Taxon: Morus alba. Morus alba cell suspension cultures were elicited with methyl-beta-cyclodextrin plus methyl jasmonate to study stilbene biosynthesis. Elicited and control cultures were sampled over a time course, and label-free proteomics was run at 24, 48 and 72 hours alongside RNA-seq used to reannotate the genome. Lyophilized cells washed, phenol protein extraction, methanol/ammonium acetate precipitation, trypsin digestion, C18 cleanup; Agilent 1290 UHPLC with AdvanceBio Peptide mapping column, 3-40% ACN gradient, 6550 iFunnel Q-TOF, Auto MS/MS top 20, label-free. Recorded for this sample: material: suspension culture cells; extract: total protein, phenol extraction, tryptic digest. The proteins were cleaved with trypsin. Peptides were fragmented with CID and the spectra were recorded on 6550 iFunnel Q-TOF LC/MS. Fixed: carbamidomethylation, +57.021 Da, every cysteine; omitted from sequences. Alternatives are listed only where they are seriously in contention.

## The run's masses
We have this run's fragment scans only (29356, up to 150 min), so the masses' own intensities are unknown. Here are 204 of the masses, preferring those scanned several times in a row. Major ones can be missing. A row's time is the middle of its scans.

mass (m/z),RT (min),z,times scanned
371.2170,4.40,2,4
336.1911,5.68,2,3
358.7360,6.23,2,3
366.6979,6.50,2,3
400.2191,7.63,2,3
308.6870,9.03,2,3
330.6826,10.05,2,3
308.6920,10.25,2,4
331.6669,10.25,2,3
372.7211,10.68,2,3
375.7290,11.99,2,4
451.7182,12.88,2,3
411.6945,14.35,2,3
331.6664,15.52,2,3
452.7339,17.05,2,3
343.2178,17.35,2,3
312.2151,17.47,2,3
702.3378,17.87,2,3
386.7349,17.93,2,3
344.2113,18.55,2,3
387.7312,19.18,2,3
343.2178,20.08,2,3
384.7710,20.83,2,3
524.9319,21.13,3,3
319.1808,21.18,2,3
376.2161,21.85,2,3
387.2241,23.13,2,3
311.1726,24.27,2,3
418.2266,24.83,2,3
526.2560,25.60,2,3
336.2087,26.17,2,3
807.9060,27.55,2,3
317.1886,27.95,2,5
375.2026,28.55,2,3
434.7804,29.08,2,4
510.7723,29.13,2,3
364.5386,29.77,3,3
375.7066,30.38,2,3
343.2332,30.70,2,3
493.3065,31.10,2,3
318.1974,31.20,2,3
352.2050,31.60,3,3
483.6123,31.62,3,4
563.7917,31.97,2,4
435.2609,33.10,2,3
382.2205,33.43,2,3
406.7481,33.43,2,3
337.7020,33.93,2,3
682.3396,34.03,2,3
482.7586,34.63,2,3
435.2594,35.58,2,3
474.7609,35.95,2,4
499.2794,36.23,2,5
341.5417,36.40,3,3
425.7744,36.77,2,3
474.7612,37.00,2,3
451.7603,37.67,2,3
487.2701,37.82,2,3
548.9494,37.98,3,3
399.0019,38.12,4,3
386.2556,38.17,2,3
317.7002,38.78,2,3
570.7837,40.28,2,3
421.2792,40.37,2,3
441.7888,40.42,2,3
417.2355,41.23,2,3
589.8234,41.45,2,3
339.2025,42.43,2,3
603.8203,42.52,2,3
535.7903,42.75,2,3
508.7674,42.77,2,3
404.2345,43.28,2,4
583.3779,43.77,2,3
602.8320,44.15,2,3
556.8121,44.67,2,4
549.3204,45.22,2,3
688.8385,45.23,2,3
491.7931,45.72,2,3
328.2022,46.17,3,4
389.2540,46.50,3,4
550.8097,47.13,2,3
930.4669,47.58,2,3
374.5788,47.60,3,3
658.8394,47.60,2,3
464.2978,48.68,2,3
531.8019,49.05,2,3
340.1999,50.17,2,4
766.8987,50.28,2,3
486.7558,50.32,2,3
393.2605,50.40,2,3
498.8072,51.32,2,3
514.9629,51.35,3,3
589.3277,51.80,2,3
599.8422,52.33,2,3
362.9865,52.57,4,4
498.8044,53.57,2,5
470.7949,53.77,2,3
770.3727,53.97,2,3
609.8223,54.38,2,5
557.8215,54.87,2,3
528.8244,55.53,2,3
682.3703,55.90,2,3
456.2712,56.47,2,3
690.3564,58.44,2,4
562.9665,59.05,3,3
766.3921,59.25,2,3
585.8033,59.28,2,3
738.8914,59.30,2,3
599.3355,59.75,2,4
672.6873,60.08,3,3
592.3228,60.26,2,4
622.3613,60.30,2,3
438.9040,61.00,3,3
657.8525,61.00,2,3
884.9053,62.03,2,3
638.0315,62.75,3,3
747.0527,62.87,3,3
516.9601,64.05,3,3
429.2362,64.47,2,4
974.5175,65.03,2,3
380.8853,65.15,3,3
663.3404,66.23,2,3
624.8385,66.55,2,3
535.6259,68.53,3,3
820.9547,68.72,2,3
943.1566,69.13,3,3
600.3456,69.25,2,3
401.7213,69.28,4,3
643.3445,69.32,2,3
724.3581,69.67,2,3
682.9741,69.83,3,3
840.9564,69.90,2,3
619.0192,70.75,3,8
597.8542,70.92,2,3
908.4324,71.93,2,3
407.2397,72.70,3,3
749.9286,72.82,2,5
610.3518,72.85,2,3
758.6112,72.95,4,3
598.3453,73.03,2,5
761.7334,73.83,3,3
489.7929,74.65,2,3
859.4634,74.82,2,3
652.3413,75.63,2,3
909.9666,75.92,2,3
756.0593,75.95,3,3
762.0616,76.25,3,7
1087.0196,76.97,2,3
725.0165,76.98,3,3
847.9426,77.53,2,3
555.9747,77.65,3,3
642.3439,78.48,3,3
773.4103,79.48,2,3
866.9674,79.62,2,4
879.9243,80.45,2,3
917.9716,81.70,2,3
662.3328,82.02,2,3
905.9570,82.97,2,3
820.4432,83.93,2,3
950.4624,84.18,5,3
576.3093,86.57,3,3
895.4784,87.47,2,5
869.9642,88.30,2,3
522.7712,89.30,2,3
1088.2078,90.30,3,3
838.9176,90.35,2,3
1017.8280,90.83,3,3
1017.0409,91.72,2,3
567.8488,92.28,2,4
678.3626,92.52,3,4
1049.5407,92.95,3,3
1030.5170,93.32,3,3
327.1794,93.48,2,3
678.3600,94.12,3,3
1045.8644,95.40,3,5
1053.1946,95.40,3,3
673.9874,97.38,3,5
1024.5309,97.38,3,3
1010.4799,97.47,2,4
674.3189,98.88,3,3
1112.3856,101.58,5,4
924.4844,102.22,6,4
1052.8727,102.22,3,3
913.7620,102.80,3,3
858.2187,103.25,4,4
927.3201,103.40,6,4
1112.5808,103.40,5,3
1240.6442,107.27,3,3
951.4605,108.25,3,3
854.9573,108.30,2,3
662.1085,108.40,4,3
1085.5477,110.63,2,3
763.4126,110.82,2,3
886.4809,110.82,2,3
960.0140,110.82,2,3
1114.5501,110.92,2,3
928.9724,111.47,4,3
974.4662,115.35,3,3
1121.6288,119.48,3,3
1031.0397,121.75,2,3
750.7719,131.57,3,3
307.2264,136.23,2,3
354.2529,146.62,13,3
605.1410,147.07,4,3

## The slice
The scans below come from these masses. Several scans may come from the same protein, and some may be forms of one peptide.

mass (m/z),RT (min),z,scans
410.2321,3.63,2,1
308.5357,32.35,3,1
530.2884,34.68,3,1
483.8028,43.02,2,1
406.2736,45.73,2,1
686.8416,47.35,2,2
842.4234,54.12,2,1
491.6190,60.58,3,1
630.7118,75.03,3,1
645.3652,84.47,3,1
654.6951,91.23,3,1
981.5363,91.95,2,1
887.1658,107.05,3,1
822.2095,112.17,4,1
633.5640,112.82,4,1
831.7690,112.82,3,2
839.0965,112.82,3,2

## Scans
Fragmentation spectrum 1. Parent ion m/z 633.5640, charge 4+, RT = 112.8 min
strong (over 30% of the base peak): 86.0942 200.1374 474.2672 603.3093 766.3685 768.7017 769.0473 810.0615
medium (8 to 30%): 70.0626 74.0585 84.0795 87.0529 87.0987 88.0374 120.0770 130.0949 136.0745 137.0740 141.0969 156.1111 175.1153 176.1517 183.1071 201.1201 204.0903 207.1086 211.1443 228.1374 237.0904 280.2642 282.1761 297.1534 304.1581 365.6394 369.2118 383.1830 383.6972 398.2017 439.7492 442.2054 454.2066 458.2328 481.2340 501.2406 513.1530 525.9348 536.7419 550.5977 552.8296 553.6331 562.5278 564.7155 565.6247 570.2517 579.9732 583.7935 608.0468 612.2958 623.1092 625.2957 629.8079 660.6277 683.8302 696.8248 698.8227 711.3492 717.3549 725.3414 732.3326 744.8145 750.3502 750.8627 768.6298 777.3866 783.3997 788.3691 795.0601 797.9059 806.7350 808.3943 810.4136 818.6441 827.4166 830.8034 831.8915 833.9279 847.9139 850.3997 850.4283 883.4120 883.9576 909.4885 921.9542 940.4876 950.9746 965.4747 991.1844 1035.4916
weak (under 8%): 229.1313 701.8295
Ions assigned: {"y2 +ER": 304.1581, "y4 +GL": 474.2672, "y5 +E": 603.3093, "y6 +Y": 766.3685, "y6++": 383.6972, "y12++": 701.8295, "y13++ +P": 750.3502, "y15++ +SL": 850.4283, "y19++": 1035.4916, "b2 +NL": 228.1374, "y14-H2O++": 797.9059, "b3-H2O": 297.1534, "a2": 200.1374, "ASLP internal": 369.2118, "imm(P)": 70.0626, "imm(L/I)": 86.0942, "imm(Y)": 136.0745, "imm(L/I) isotope": 87.0987}
Best match: NLSFVEAASLPLAIETAYEGLER + a calcium ion in place of two protons (+37.947 Da) (site open)
Posterior probability: 40%
Alternative assignments: none

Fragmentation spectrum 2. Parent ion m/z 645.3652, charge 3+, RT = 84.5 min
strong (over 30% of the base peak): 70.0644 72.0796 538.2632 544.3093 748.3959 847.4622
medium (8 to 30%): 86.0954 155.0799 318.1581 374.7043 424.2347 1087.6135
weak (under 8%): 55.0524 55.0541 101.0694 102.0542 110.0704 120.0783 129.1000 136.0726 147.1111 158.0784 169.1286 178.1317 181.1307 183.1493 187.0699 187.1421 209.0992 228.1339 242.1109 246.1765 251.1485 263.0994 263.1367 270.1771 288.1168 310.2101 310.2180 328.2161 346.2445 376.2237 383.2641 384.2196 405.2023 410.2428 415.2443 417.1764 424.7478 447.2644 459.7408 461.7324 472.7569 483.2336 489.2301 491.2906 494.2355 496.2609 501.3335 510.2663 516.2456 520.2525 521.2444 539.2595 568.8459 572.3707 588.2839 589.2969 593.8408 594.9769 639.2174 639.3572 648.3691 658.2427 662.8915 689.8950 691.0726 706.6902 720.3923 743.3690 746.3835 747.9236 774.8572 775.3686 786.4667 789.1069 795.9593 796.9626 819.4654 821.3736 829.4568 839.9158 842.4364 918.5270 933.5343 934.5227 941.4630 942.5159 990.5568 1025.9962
Ions assigned: {"y1 +K": 147.1111, "y2 +V": 246.1765, "y5 +GVV": 501.3335, "y6 +A": 572.3707, "y8 +DV": 786.4667, "y9 +F": 933.5343, "y10 +G": 990.5568, "y11 +P": 1087.6135, "y11++": 544.3093, "y12++ +V": 593.8408, "b2 +HA": 209.0992, "b5 +DTL": 538.2632, "b6++ +P": 318.1581, "b7 +I": 748.3959, "b7++": 374.7043, "b8 +V": 847.4622, "b8++": 424.2347, "b9++ +P": 472.7569, "y1-H2O": 129.1000, "y3-NH3": 328.2161, "y14-H2O++": 689.8950, "y16-H2O++": 796.9626, "b5-H2O": 520.2525, "b8-H2O": 829.4568, "a5": 510.2663, "a8": 819.4654, "p-H2O+++": 639.3572, "PG internal": 155.0799, "AD internal": 187.0699, "VAG internal": 228.1339, "FD internal": 263.0994, "ADT internal": 288.1168, "PIV internal": 310.2101, "PGFD internal": 417.1764, "PGFDV internal": 516.2456, "imm(P)": 70.0644, "imm(V)": 72.0796, "imm(L/I)": 86.0954, "imm(H)": 110.0704, "imm(F)": 120.0783}
Best match: HADTLPIVPGFDVAGVVVK
Posterior probability: 99%
Alternative assignments: none

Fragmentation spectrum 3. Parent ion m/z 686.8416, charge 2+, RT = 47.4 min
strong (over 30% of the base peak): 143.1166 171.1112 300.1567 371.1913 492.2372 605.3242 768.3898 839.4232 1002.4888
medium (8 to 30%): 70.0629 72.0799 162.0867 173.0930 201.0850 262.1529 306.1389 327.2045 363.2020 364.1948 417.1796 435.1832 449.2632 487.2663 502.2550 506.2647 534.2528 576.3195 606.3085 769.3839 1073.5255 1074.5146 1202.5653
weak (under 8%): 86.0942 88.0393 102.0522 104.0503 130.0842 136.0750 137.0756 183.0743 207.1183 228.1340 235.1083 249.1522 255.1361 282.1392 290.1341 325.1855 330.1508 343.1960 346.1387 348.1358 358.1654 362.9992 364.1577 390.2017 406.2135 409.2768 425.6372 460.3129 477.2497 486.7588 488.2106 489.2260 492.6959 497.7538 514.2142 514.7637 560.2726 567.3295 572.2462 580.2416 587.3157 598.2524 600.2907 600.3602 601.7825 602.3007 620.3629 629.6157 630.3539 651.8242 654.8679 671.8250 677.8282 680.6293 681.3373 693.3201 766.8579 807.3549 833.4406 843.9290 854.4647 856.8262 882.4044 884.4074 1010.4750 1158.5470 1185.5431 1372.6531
Ions assigned: {"y2 +SR": 262.1529, "y3 +T": 363.2020, "y4 +E": 492.2372, "y5 +L": 605.3242, "y6 +Y": 768.3898, "y7 +A": 839.4232, "y8 +Y": 1002.4888, "y9 +A": 1073.5255, "y10 +E": 1202.5653, "y10++": 601.7825, "b2 +AV": 171.1112, "b3 +E": 300.1567, "b4 +A": 371.1913, "b5 +Y": 534.2528, "b9": 1010.4750, "y5-H2O": 587.3157, "y10-NH3": 1185.5431, "a2": 143.1166, "a4": 343.1960, "p-H2O++": 677.8282, "EA-CO internal": 173.0930, "EA-H2O internal": 183.0743, "EA internal": 201.0850, "AY internal": 235.1083, "EAYA internal": 435.1832, "imm(V)": 72.0799, "imm(L/I)": 86.0942, "imm(Y)": 136.0750}
Best match: AVEAYAYLETSR
Posterior probability: 99%
Alternative assignments: none

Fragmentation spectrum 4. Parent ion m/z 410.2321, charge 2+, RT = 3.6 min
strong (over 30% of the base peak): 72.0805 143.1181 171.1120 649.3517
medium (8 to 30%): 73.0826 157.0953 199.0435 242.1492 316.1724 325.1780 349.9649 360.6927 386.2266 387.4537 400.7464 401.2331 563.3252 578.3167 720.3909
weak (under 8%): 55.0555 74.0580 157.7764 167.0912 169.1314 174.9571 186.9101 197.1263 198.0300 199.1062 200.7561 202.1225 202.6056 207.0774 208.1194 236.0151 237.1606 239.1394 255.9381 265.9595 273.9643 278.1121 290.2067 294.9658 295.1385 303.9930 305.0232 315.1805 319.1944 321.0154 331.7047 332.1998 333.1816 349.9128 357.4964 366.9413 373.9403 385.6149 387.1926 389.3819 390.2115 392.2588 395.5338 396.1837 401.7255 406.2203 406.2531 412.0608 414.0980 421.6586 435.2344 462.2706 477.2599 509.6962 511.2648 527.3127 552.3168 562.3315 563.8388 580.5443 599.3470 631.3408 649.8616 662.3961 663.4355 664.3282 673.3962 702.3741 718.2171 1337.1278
Ions assigned: {"y3 +TAK": 319.1944, "y5 +AS": 477.2599, "y5++": 239.1394, "y6 +T": 578.3167, "y7 +A": 649.3517, "y7++": 325.1780, "y8 +A": 720.3909, "y8++": 360.6927, "b2 +VA": 171.1120, "b3 +A": 242.1492, "y7-H2O": 631.3408, "y7-H2O++": 316.1724, "y8-H2O": 702.3741, "a2": 143.1181, "p-H2O++": 401.2331, "p-NH3++": 401.7255, "imm(V)": 72.0805, "imm(V) isotope": 73.0826}
Best match: VAATASTAK
Posterior probability: 95%
Alternative assignments: none

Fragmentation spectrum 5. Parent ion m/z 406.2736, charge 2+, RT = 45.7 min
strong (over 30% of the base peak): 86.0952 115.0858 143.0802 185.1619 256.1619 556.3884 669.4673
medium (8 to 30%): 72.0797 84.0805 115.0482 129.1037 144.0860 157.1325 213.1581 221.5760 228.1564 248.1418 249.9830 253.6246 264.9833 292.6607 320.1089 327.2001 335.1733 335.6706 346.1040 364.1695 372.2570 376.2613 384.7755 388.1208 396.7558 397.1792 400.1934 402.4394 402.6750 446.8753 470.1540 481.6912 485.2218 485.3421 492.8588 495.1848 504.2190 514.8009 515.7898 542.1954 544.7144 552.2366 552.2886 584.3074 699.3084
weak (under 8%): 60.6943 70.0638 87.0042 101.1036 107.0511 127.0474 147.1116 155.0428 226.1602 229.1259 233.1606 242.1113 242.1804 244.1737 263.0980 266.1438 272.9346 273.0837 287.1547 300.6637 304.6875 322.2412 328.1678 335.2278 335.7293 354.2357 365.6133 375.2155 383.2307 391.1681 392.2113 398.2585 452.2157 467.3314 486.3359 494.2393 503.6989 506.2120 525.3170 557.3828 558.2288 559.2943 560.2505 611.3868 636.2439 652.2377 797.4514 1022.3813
Ions assigned: {"y1 +K": 147.1116, "y3 +KP": 372.2570, "y4 +L": 485.3421, "y6 +LA": 669.4673, "b1 +(carb)-V": 143.0802, "b2 +L": 256.1619, "b3 +A": 327.2001, "y4-H2O": 467.3314, "a1": 115.0858, "imm(P)": 70.0638, "imm(V)": 72.0797, "imm(K-NH3)": 84.0805, "imm(L/I)": 86.0952}
Best match: (carb)-VLALKPK
Posterior probability: 45%
Alternative assignments: (carb)-VIALKPK (45%)

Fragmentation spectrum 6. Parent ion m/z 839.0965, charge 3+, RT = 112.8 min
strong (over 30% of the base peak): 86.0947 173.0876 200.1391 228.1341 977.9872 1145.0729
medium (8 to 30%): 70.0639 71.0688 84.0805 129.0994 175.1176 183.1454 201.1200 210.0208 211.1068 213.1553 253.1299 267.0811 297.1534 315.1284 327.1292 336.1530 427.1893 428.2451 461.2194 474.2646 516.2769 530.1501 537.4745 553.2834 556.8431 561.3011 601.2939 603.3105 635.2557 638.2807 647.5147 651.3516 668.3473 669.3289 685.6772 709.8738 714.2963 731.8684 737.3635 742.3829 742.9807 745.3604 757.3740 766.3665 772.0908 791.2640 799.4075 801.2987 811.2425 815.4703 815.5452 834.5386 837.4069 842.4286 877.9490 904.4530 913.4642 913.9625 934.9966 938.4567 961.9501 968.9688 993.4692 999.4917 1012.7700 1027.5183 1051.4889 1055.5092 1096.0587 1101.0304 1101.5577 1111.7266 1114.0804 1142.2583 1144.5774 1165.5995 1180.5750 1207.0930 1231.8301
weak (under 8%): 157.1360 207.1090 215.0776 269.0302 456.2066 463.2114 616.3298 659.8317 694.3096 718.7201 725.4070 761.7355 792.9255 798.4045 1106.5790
Ions assigned: {"y1 +R": 175.1176, "y4 +GLE": 474.2646, "y5 +E": 603.3105, "y6 +Y": 766.3665, "y7 +A": 837.4069, "y8 +T": 938.4567, "y13++": 742.3829, "y15++ +SL": 842.4286, "y16++ +A": 877.9490, "y17++ +A": 913.4642, "y18++ +E": 977.9872, "y19++ +V": 1027.5183, "y21++ +SF": 1144.5774, "b2 +NL": 228.1341, "b5 +SFV": 561.3011, "y8-NH3++": 461.2194, "y17-H2O++": 904.4530, "y18-H2O++": 968.9688, "b2-NH3": 211.1068, "b3-H2O": 297.1534, "a2": 200.1391, "AIE(na) internal": 336.1530, "imm(P)": 70.0639, "imm(L/I)": 86.0947, "y17++ isotope": 913.9625, "y21++ isotope": 1145.0729}
Best match: NLSFVEAASLPLAIETAYEGLER with a sodium ion in place of a proton (+21.982 Da); the site is not settled
Posterior probability: 90%
Alternative assignments: none

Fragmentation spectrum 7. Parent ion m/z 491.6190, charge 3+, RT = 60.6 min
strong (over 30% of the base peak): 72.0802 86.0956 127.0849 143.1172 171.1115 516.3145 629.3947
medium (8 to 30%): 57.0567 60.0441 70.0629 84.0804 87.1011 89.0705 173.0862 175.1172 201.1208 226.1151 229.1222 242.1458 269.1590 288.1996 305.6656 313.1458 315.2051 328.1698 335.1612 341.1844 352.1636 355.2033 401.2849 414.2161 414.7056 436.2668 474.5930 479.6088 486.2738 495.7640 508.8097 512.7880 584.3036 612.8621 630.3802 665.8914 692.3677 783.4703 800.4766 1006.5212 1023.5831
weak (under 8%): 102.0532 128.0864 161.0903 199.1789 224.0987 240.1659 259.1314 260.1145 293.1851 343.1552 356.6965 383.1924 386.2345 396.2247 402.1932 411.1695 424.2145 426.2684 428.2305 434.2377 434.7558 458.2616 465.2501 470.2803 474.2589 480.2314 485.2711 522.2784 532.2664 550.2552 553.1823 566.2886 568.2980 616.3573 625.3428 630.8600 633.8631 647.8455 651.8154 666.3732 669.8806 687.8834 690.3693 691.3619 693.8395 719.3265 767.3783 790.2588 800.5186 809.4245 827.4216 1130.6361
Against scan 4, the neutral mass is about 653.39 Da heavier. Shared peaks include that scan's b2 and b3. Moved by the same mass: scan 4's y5 to 1130.6361 (y10 here).
Ions assigned: {"y1 +R": 175.1172, "y2 +L": 288.1996, "y3 +L": 401.2849, "y4 +D": 516.3145, "y5 +L": 629.3947, "y5++": 315.2051, "y7++ +AK(carb)": 436.2668, "y10 +AST": 1130.6361, "y11++ +T": 616.3573, "b2 +VA": 171.1115, "b3 +A": 242.1458, "y6-NH3": 783.4703, "b5-H2O": 396.2247, "b7-H2O": 584.3036, "b9-NH3": 827.4216, "b9-NH3++": 414.2161, "a2": 143.1172, "imm(S)": 60.0441, "imm(V)": 72.0802, "imm(L/I)": 86.0956}
Best match: VAATASTAK(carb)LDLLR
Posterior probability: 90%
Alternative assignments: none

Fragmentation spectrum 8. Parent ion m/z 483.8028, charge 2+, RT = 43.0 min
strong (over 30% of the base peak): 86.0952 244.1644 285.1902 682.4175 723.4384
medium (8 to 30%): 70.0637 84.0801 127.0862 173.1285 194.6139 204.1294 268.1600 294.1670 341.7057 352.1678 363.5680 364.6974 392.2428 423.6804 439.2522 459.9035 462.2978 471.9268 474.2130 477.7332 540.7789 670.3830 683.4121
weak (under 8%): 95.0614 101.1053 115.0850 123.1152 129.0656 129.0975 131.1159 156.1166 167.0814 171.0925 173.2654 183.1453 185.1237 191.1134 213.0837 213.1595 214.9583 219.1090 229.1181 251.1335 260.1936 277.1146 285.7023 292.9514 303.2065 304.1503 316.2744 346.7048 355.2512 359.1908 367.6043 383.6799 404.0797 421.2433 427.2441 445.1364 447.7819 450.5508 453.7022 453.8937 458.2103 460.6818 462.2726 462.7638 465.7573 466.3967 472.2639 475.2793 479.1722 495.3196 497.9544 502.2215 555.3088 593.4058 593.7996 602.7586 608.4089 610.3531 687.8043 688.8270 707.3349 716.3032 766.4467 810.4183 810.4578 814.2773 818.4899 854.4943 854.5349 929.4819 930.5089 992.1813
Ions assigned: {"y2 +PK": 244.1644, "y3 +D": 359.1908, "y6 +PLI": 682.4175, "y6++": 341.7057, "b2 +IK(carb)": 285.1902, "b4 +PL": 495.3196, "b5 +I": 608.4089, "b6 +D": 723.4384, "b2-NH3": 268.1600, "p-NH3++": 475.2793, "DP internal": 213.0837, "ID internal": 229.1181, "PLID internal": 439.2522, "imm(P)": 70.0637, "imm(K-NH3)": 84.0801, "imm(L/I)": 86.0952, "imm(K)": 101.1053}
Best match: IK(carb)PLIDPK
Posterior probability: 75%
Alternative assignments: none

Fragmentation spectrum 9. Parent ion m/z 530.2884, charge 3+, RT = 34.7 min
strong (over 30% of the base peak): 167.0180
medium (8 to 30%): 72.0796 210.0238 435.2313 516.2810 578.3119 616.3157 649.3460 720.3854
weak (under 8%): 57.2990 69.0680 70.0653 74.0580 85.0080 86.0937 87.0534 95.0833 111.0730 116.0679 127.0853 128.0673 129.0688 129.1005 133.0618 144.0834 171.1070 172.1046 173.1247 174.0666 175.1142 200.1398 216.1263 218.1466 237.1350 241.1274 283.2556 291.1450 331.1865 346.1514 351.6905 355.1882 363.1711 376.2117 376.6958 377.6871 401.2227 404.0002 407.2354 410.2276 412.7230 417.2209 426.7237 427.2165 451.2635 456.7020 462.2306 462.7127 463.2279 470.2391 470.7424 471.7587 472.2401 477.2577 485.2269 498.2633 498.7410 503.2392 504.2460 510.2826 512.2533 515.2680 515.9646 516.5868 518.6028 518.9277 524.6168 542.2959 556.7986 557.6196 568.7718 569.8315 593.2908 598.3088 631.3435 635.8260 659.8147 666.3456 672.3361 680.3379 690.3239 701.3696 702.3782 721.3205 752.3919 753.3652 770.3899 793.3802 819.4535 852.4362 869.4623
Against scan 4, this peptide measures about 769.39 Da heavier. The peaks in common include that scan's y5, y6, y7 and y8.
Ions assigned: {"y2 +AK": 218.1466, "y5 +AST": 477.2577, "y6 +T": 578.3119, "y7 +A": 649.3460, "y8 +A": 720.3854, "y9 +V": 819.4535, "y9++": 410.2276, "b2 +HV": 237.1350, "b5 +FGA": 512.2533, "b7 +SK(carb)": 770.3899, "b8 +V": 869.4623, "b8++": 435.2313, "b9++ +A": 470.7424, "b11++ +AT": 556.7986, "b13++ +AS": 635.8260, "y1-H2O": 129.1005, "y2-H2O": 200.1398, "y7-H2O": 631.3435, "y8-H2O": 702.3782, "y8-H2O++": 351.6905, "y9-H2O++": 401.2227, "b6-H2O++": 291.1450, "b7-H2O": 752.3919, "b7-NH3": 753.3652, "b7-H2O++": 376.6958, "b8-NH3": 852.4362, "b8-NH3++": 426.7237, "b9-NH3++": 462.2306, "p-NH3+++": 524.6168, "imm(V)": 72.0796}
Best match: HVFGASK(carb)VAATASTAK
Posterior probability: 90%
Alternative assignments: none

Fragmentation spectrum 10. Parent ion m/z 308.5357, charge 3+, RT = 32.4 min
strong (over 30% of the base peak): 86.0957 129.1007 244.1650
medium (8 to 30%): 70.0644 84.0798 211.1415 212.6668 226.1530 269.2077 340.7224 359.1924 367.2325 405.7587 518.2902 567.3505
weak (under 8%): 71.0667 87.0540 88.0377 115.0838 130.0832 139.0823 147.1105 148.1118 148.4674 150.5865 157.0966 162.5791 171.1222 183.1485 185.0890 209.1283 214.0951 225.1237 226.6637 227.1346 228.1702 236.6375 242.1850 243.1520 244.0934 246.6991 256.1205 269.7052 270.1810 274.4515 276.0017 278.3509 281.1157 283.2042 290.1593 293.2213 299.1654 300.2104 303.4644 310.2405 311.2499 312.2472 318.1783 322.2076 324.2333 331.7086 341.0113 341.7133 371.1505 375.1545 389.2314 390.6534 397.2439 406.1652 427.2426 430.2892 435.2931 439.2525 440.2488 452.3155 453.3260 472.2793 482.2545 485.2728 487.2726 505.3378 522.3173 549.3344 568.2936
Ions assigned: {"y1 +K": 147.1105, "y2 +P": 244.1650, "y3 +D": 359.1924, "y4 +I": 472.2793, "y4++": 236.6375, "y6++ +PL": 341.7133, "y7++ +K": 405.7587, "b2 +IK": 242.1850, "b4 +PL": 452.3155, "b4++": 226.6637, "b5++ +I": 283.2042, "b6++ +D": 340.7224, "y1-H2O": 129.1007, "y2-H2O": 226.1530, "y2-NH3": 227.1346, "y5-H2O": 567.3505, "y7-NH3++": 397.2439, "b3-NH3": 322.2076, "b4-NH3": 435.2931, "a3": 311.2499, "PL-CO internal": 183.1485, "PL internal": 211.1415, "PLID internal": 439.2525, "imm(P)": 70.0644, "imm(K-NH3)": 84.0798, "imm(L/I)": 86.0957, "imm(D)": 88.0377, "imm(P) isotope": 71.0667}
Best match: IKPLIDPK
Posterior probability: 99%
Alternative assignments: none

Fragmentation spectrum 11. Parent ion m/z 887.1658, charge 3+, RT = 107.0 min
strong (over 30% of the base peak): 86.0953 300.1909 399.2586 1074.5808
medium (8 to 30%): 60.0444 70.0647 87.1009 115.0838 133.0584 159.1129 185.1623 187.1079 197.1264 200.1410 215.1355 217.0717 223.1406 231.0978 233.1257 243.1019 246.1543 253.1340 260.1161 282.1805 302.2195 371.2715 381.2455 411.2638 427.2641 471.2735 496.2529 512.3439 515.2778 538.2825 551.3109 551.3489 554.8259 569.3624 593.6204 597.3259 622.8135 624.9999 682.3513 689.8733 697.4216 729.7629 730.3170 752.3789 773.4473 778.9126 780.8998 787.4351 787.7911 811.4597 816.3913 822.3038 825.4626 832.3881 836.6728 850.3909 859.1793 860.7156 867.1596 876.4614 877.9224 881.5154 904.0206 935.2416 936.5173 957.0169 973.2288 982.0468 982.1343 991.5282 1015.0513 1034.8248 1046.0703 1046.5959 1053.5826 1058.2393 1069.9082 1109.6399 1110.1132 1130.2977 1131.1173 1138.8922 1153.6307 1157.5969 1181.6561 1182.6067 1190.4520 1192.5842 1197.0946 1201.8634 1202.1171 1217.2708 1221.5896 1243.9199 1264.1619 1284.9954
Ions assigned: {"y19++": 982.0468, "y21++ +GA": 1046.0703, "y22++ +G": 1074.5808, "y23++ +L": 1131.1173, "b2 +SV": 187.1079, "b3 +L": 300.1909, "b4 +V": 399.2586, "b5 +L": 512.3439, "b6 +G": 569.3624, "b8 +GA": 697.4216, "b10 +GG": 811.4597, "b3-H2O": 282.1805, "b4-H2O": 381.2455, "b6-H2O": 551.3489, "a1": 60.0444, "a2": 159.1129, "imm(L/I)": 86.0953}
Best match: SVLVLGGAGGVGTHIIQLAKHVFGASK(carb)
Posterior probability: 30%
Alternative assignments: SVLVLGGAGGVGTHIIQLAK(carb)HVFGASK (5%)

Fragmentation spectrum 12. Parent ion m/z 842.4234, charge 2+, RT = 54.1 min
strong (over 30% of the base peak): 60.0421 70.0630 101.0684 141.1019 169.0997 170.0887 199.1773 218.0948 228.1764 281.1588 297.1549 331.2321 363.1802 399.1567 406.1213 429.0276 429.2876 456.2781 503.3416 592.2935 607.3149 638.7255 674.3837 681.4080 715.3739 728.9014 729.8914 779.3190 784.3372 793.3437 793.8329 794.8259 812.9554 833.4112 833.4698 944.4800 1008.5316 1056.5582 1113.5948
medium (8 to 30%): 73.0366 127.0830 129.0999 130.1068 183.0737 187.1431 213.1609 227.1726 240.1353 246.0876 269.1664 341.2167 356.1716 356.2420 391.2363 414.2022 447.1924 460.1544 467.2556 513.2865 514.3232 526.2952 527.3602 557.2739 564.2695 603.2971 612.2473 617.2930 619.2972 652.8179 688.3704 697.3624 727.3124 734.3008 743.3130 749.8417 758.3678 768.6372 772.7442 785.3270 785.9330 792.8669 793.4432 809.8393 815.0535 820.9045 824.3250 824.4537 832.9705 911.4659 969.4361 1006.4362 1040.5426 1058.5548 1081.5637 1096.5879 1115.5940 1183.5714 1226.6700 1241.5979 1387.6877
Ions assigned: -
Best match: no confident match

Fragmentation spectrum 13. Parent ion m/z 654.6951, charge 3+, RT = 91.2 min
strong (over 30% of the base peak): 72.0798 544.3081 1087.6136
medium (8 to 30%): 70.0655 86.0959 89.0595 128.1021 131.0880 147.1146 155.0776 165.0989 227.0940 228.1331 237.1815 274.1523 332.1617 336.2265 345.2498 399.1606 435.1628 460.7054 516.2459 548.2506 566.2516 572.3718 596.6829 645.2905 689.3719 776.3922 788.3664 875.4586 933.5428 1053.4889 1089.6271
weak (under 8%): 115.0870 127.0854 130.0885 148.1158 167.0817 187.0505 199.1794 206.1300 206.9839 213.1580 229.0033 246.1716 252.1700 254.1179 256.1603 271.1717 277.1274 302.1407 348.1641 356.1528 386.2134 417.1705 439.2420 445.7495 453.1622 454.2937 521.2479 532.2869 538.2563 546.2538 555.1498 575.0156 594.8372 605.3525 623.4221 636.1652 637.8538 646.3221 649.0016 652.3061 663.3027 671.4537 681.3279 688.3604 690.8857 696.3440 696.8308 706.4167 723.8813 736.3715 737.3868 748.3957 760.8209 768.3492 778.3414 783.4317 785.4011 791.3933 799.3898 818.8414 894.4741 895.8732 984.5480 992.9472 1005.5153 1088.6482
Relative to scan 2, this peptide measures about 27.99 Da heavier. The peaks in common include that scan's y1, y6, y9, y11 and y11++. Moved by the same mass, divided by the ion's charge: that scan's b5 to 566.2516, b6++ to 332.1617, b7 to 776.3922, b8 to 875.4586.
Ions assigned: {"y1 +K": 147.1146, "y3 +VV": 345.2498, "y6 +AGV": 572.3718, "y7 +V": 671.4537, "y7++": 336.2265, "y9 +FD": 933.5428, "y11 +PG": 1087.6136, "y11++": 544.3081, "b4++": 227.0940, "b5 +L": 566.2516, "b6 +P": 663.3027, "b6++": 332.1617, "b7 +I": 776.3922, "b8 +V": 875.4586, "b12++": 646.3221, "y1-NH3": 130.0885, "b4-H2O": 435.1628, "b5-H2O": 548.2506, "b6-H2O": 645.2905, "a7": 748.3957, "IV internal": 213.1580, "VAG internal": 228.1331, "PGFDV internal": 516.2459, "imm(P)": 70.0655, "imm(V)": 72.0798, "imm(L/I)": 86.0959}
Best match: (fo)-HADTLPIVPGFDVAGVVVK
Posterior probability: 75%
Alternative assignments: HADT(fo)LPIVPGFDVAGVVVK (5%)

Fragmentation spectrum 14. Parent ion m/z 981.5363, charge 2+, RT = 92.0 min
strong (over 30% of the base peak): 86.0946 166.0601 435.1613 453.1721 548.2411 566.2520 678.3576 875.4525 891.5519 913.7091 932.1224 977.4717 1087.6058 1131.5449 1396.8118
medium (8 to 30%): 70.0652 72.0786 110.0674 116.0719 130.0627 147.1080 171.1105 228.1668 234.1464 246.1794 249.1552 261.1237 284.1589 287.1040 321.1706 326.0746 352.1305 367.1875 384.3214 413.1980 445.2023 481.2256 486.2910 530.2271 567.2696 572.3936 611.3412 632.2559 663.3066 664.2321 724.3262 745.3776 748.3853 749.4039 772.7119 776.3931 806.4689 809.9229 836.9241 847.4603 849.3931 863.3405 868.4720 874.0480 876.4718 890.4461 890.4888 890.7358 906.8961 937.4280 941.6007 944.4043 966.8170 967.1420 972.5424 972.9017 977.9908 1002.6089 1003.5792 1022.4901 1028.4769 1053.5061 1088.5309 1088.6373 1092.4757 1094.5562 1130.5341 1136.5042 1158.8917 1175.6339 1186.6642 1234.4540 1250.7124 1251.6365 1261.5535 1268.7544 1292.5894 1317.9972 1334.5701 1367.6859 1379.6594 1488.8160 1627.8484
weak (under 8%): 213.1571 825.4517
Ions assigned: {"y2 +VK": 246.1794, "y11": 1087.6058, "y12 +V": 1186.6642, "y14 +PI": 1396.8118, "b1 +(fo)-H": 166.0601, "b4 +ADT": 453.1721, "b5 +L": 566.2520, "b6 +P": 663.3066, "b7 +I": 776.3931, "b8 +V": 875.4525, "y18-NH3++": 890.4888, "b4-H2O": 435.1613, "b5-H2O": 548.2411, "a8": 847.4603, "p-H2O++": 972.5424, "imm(P)": 70.0652, "imm(V)": 72.0786, "imm(L/I)": 86.0946}
Best match: (fo)-HADTLPIVPGFDVAGVVVK
Posterior probability: 40%
Alternative assignments: none

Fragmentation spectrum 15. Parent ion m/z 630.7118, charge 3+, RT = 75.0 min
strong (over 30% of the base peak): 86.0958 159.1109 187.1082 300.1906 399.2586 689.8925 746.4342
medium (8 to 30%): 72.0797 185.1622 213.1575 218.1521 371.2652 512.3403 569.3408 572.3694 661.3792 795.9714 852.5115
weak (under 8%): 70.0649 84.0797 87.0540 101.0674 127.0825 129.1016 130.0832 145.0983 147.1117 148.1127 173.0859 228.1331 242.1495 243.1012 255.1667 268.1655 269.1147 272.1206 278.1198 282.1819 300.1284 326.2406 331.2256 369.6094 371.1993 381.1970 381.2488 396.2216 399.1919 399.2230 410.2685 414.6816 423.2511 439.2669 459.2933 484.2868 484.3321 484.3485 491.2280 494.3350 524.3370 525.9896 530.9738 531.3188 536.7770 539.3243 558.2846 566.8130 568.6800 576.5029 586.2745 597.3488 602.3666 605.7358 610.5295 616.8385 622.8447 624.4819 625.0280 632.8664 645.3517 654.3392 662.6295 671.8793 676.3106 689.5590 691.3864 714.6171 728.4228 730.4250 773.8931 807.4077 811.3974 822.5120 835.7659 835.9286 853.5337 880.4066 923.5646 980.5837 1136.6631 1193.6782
Ions assigned: {"y1 +K": 147.1117, "y2 +A": 218.1521, "y4 +QL": 459.2933, "y5 +I": 572.3694, "y7 +HI": 822.5120, "y8 +T": 923.5646, "y9 +G": 980.5837, "y11 +GV": 1136.6631, "y12 +G": 1193.6782, "y12++": 597.3488, "y13++ +A": 632.8664, "y14++ +G": 661.3792, "y15++ +G": 689.8925, "y16++ +L": 746.4342, "y17++ +V": 795.9714, "y18++ +L": 852.5115, "b2 +SV": 187.1082, "b3 +L": 300.1906, "b4 +V": 399.2586, "b5 +L": 512.3403, "y1-H2O": 129.1016, "y10-H2O++": 531.3188, "b3-H2O": 282.1819, "b4-H2O": 381.2488, "b5-H2O": 494.3350, "a2": 159.1109, "a4": 371.2652, "a5": 484.3485, "p-NH3+++": 625.0280, "VL-CO internal": 185.1622, "VL internal": 213.1575, "LGG internal": 228.1331, "IQ internal": 242.1495, "LVL internal": 326.2406, "imm(V)": 72.0797, "imm(K-NH3)": 84.0797, "imm(L/I)": 86.0958}
Best match: SVLVLGGAGGVGTHIIQLAK
Posterior probability: 99%
Alternative assignments: none

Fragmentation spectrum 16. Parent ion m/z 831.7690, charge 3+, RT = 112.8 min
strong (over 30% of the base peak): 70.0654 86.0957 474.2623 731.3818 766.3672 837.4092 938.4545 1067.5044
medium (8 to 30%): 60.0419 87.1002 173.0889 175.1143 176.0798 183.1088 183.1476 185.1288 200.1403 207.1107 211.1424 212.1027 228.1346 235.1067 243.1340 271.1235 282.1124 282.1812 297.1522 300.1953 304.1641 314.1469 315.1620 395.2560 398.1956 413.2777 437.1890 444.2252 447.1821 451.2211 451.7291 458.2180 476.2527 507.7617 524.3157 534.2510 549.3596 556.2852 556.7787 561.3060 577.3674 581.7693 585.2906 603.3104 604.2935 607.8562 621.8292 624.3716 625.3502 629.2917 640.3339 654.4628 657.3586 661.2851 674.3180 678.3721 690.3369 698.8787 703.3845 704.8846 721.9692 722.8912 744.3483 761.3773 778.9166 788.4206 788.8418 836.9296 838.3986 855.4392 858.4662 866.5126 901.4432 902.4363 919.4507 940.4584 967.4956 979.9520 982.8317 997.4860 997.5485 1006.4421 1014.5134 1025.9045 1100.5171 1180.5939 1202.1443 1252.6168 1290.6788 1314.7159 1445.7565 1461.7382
Against scan 6, the neutral mass is about 21.98 Da lighter. Shared peaks include that scan's b2, b5, y4, y5, y6, y7 and y8. Shifted by that mass, divided by the ion's charge: that scan's y13++ to 731.3818.
Ions assigned: {"y2 +ER": 304.1641, "y4 +GL": 474.2623, "y5 +E": 603.3104, "y6 +Y": 766.3672, "y7 +A": 837.4092, "y8 +T": 938.4545, "y9 +E": 1067.5044, "y9++": 534.2510, "y10 +I": 1180.5939, "y13 +PLA": 1461.7382, "y13++": 731.3818, "b2 +NL": 228.1346, "b3 +S": 315.1620, "b5 +FV": 561.3060, "b6 +E": 690.3369, "b7 +A": 761.3773, "b9 +AS": 919.4507, "y5-H2O": 585.2906, "y14-H2O++": 778.9166, "b3-H2O": 297.1522, "b4-H2O": 444.2252, "b7-NH3": 744.3483, "b9-H2O": 901.4432, "b9-NH3": 902.4363, "b10-H2O": 1014.5134, "a2": 200.1403, "LP-CO internal": 183.1476, "LA internal": 185.1288, "SF-CO internal": 207.1107, "LP internal": 211.1424, "SF internal": 235.1067, "IE internal": 243.1340, "PLA internal": 282.1812, "PLAIET internal": 625.3502, "imm(P)": 70.0654, "imm(L/I)": 86.0957, "imm(L/I) isotope": 87.1002}
Best match: NLSFVEAASLPLAIETAYEGLER
Posterior probability: 99%
Alternative assignments: none

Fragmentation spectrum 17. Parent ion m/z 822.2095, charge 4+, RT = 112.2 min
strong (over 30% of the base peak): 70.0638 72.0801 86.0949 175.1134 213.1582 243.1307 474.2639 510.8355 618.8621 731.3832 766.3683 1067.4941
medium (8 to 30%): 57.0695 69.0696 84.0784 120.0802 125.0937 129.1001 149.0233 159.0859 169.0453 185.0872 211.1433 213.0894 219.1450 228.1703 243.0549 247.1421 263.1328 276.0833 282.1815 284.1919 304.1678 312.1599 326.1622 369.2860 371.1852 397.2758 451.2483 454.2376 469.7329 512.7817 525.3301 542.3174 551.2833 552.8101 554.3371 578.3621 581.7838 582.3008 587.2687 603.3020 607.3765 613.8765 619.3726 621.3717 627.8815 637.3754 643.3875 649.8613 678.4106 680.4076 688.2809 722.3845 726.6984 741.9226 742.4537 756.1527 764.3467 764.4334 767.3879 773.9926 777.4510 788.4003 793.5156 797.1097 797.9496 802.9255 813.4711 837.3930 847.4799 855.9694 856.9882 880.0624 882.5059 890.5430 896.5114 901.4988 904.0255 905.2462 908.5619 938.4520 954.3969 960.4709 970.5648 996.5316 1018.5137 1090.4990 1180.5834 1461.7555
Ions assigned: {"y4": 474.2639, "y5 +E": 603.3020, "y6 +Y": 766.3683, "y7 +A": 837.3930, "y8 +T": 938.4520, "y8++": 469.7329, "y9 +E": 1067.4941, "y10 +I": 1180.5834, "y13 +PLA": 1461.7555, "y13++": 731.3832, "b2 +VI": 213.1582, "b3 +A": 284.1919, "b4 +L": 397.2758, "b7 +K(carb)PK": 793.5156, "b9++ +NL": 510.8355, "b10++ +S": 554.3371, "b11++ +F": 627.8815, "b13++ +VE": 741.9226, "b14++ +A": 777.4510, "b15+++ +A": 542.3174, "y10-H2O++": 581.7838, "y13-H2O++": 722.3845, "b8-NH3": 890.5430, "b11-H2O++": 618.8621, "b11-NH3++": 619.3726, "b16-H2O++": 847.4799, "b17-H2O++": 904.0255, "a4": 369.2860, "LP internal": 211.1433, "IE internal": 243.1307, "FV internal": 247.1421, "PLA internal": 282.1815, "imm(P)": 70.0638, "imm(V)": 72.0801, "imm(L/I)": 86.0949, "imm(F)": 120.0802}
Best match: VIALK(carb)PKNLSFVEAASLPLAIETAYEGLER
Posterior probability: 50%
Alternative assignments: VIALKPK(carb)NLSFVEAASLPLAIETAYEGLER (35%)

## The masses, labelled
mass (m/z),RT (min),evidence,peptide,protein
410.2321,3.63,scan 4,VAATASTAK,Quinone oxidoreductase-like protein (W9S0M4)
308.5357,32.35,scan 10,IKPLIDPK,Quinone oxidoreductase-like protein (W9S0M4)
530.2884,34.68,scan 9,HVFGASK(carb)VAATASTAK,Quinone oxidoreductase-like protein (W9S0M4)
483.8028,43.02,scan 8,IK(carb)PLIDPK (uncertain),"Quinone oxidoreductase-like protein (W9S0M4), if the peptide is right"
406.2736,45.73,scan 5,(carb)-VLALKPK (I or L uncertain),Quinone oxidoreductase-like protein (W9S0M4)
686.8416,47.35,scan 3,AVEAYAYLETSR,Quinone oxidoreductase-like protein (W9S0M4)
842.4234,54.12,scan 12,unknown,-
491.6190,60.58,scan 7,VAATASTAK(carb)LDLLR,Quinone oxidoreductase-like protein (W9S0M4)
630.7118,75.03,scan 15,SVLVLGGAGGVGTHIIQLAK,Quinone oxidoreductase-like protein (W9S0M4)
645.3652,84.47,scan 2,HADTLPIVPGFDVAGVVVK,Quinone oxidoreductase-like protein (W9S0M4)
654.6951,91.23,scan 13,(fo)-HADTLPIVPGFDVAGVVVK (site uncertain),Quinone oxidoreductase-like protein (W9S0M4)
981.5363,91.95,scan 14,(fo)-HADTLPIVPGFDVAGVVVK (only a guess),"Quinone oxidoreductase-like protein (W9S0M4), if the peptide is right"
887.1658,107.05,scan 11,SVLVLGGAGGVGTHIIQLAKHVFGASK(carb) (only a guess),"Quinone oxidoreductase-like protein (W9S0M4), if the peptide is right"
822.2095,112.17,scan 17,VIALK(carb)PKNLSFVEAASLPLAIETAYEGLER (site uncertain),Quinone oxidoreductase-like protein (W9S0M4)
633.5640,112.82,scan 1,"NLSFVEAASLPLAIETAYEGLER, carrying a calcium ion in place of two protons (+37.947 Da) at an undetermined site (only a guess)","Quinone oxidoreductase-like protein (W9S0M4), if the peptide is right"
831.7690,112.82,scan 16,NLSFVEAASLPLAIETAYEGLER,Quinone oxidoreductase-like protein (W9S0M4)
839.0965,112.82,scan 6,NLSFVEAASLPLAIETAYEGLER + a sodium ion in place of a proton (+21.982 Da) (site open),Quinone oxidoreductase-like protein (W9S0M4)

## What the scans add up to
- Scans 2, 3, 4, 5, 6, 7, 9, 10, 13, 15, 16 and 17: 10 peptides of Quinone oxidoreductase-like protein (L484_020497, W9S0M4, Morus notabilis). These scans cover residues 70-88, 130-159, 167-207, 286-293 and 301-312 of its 323 residues. Scans 1, 8, 11 and 14 may belong here too.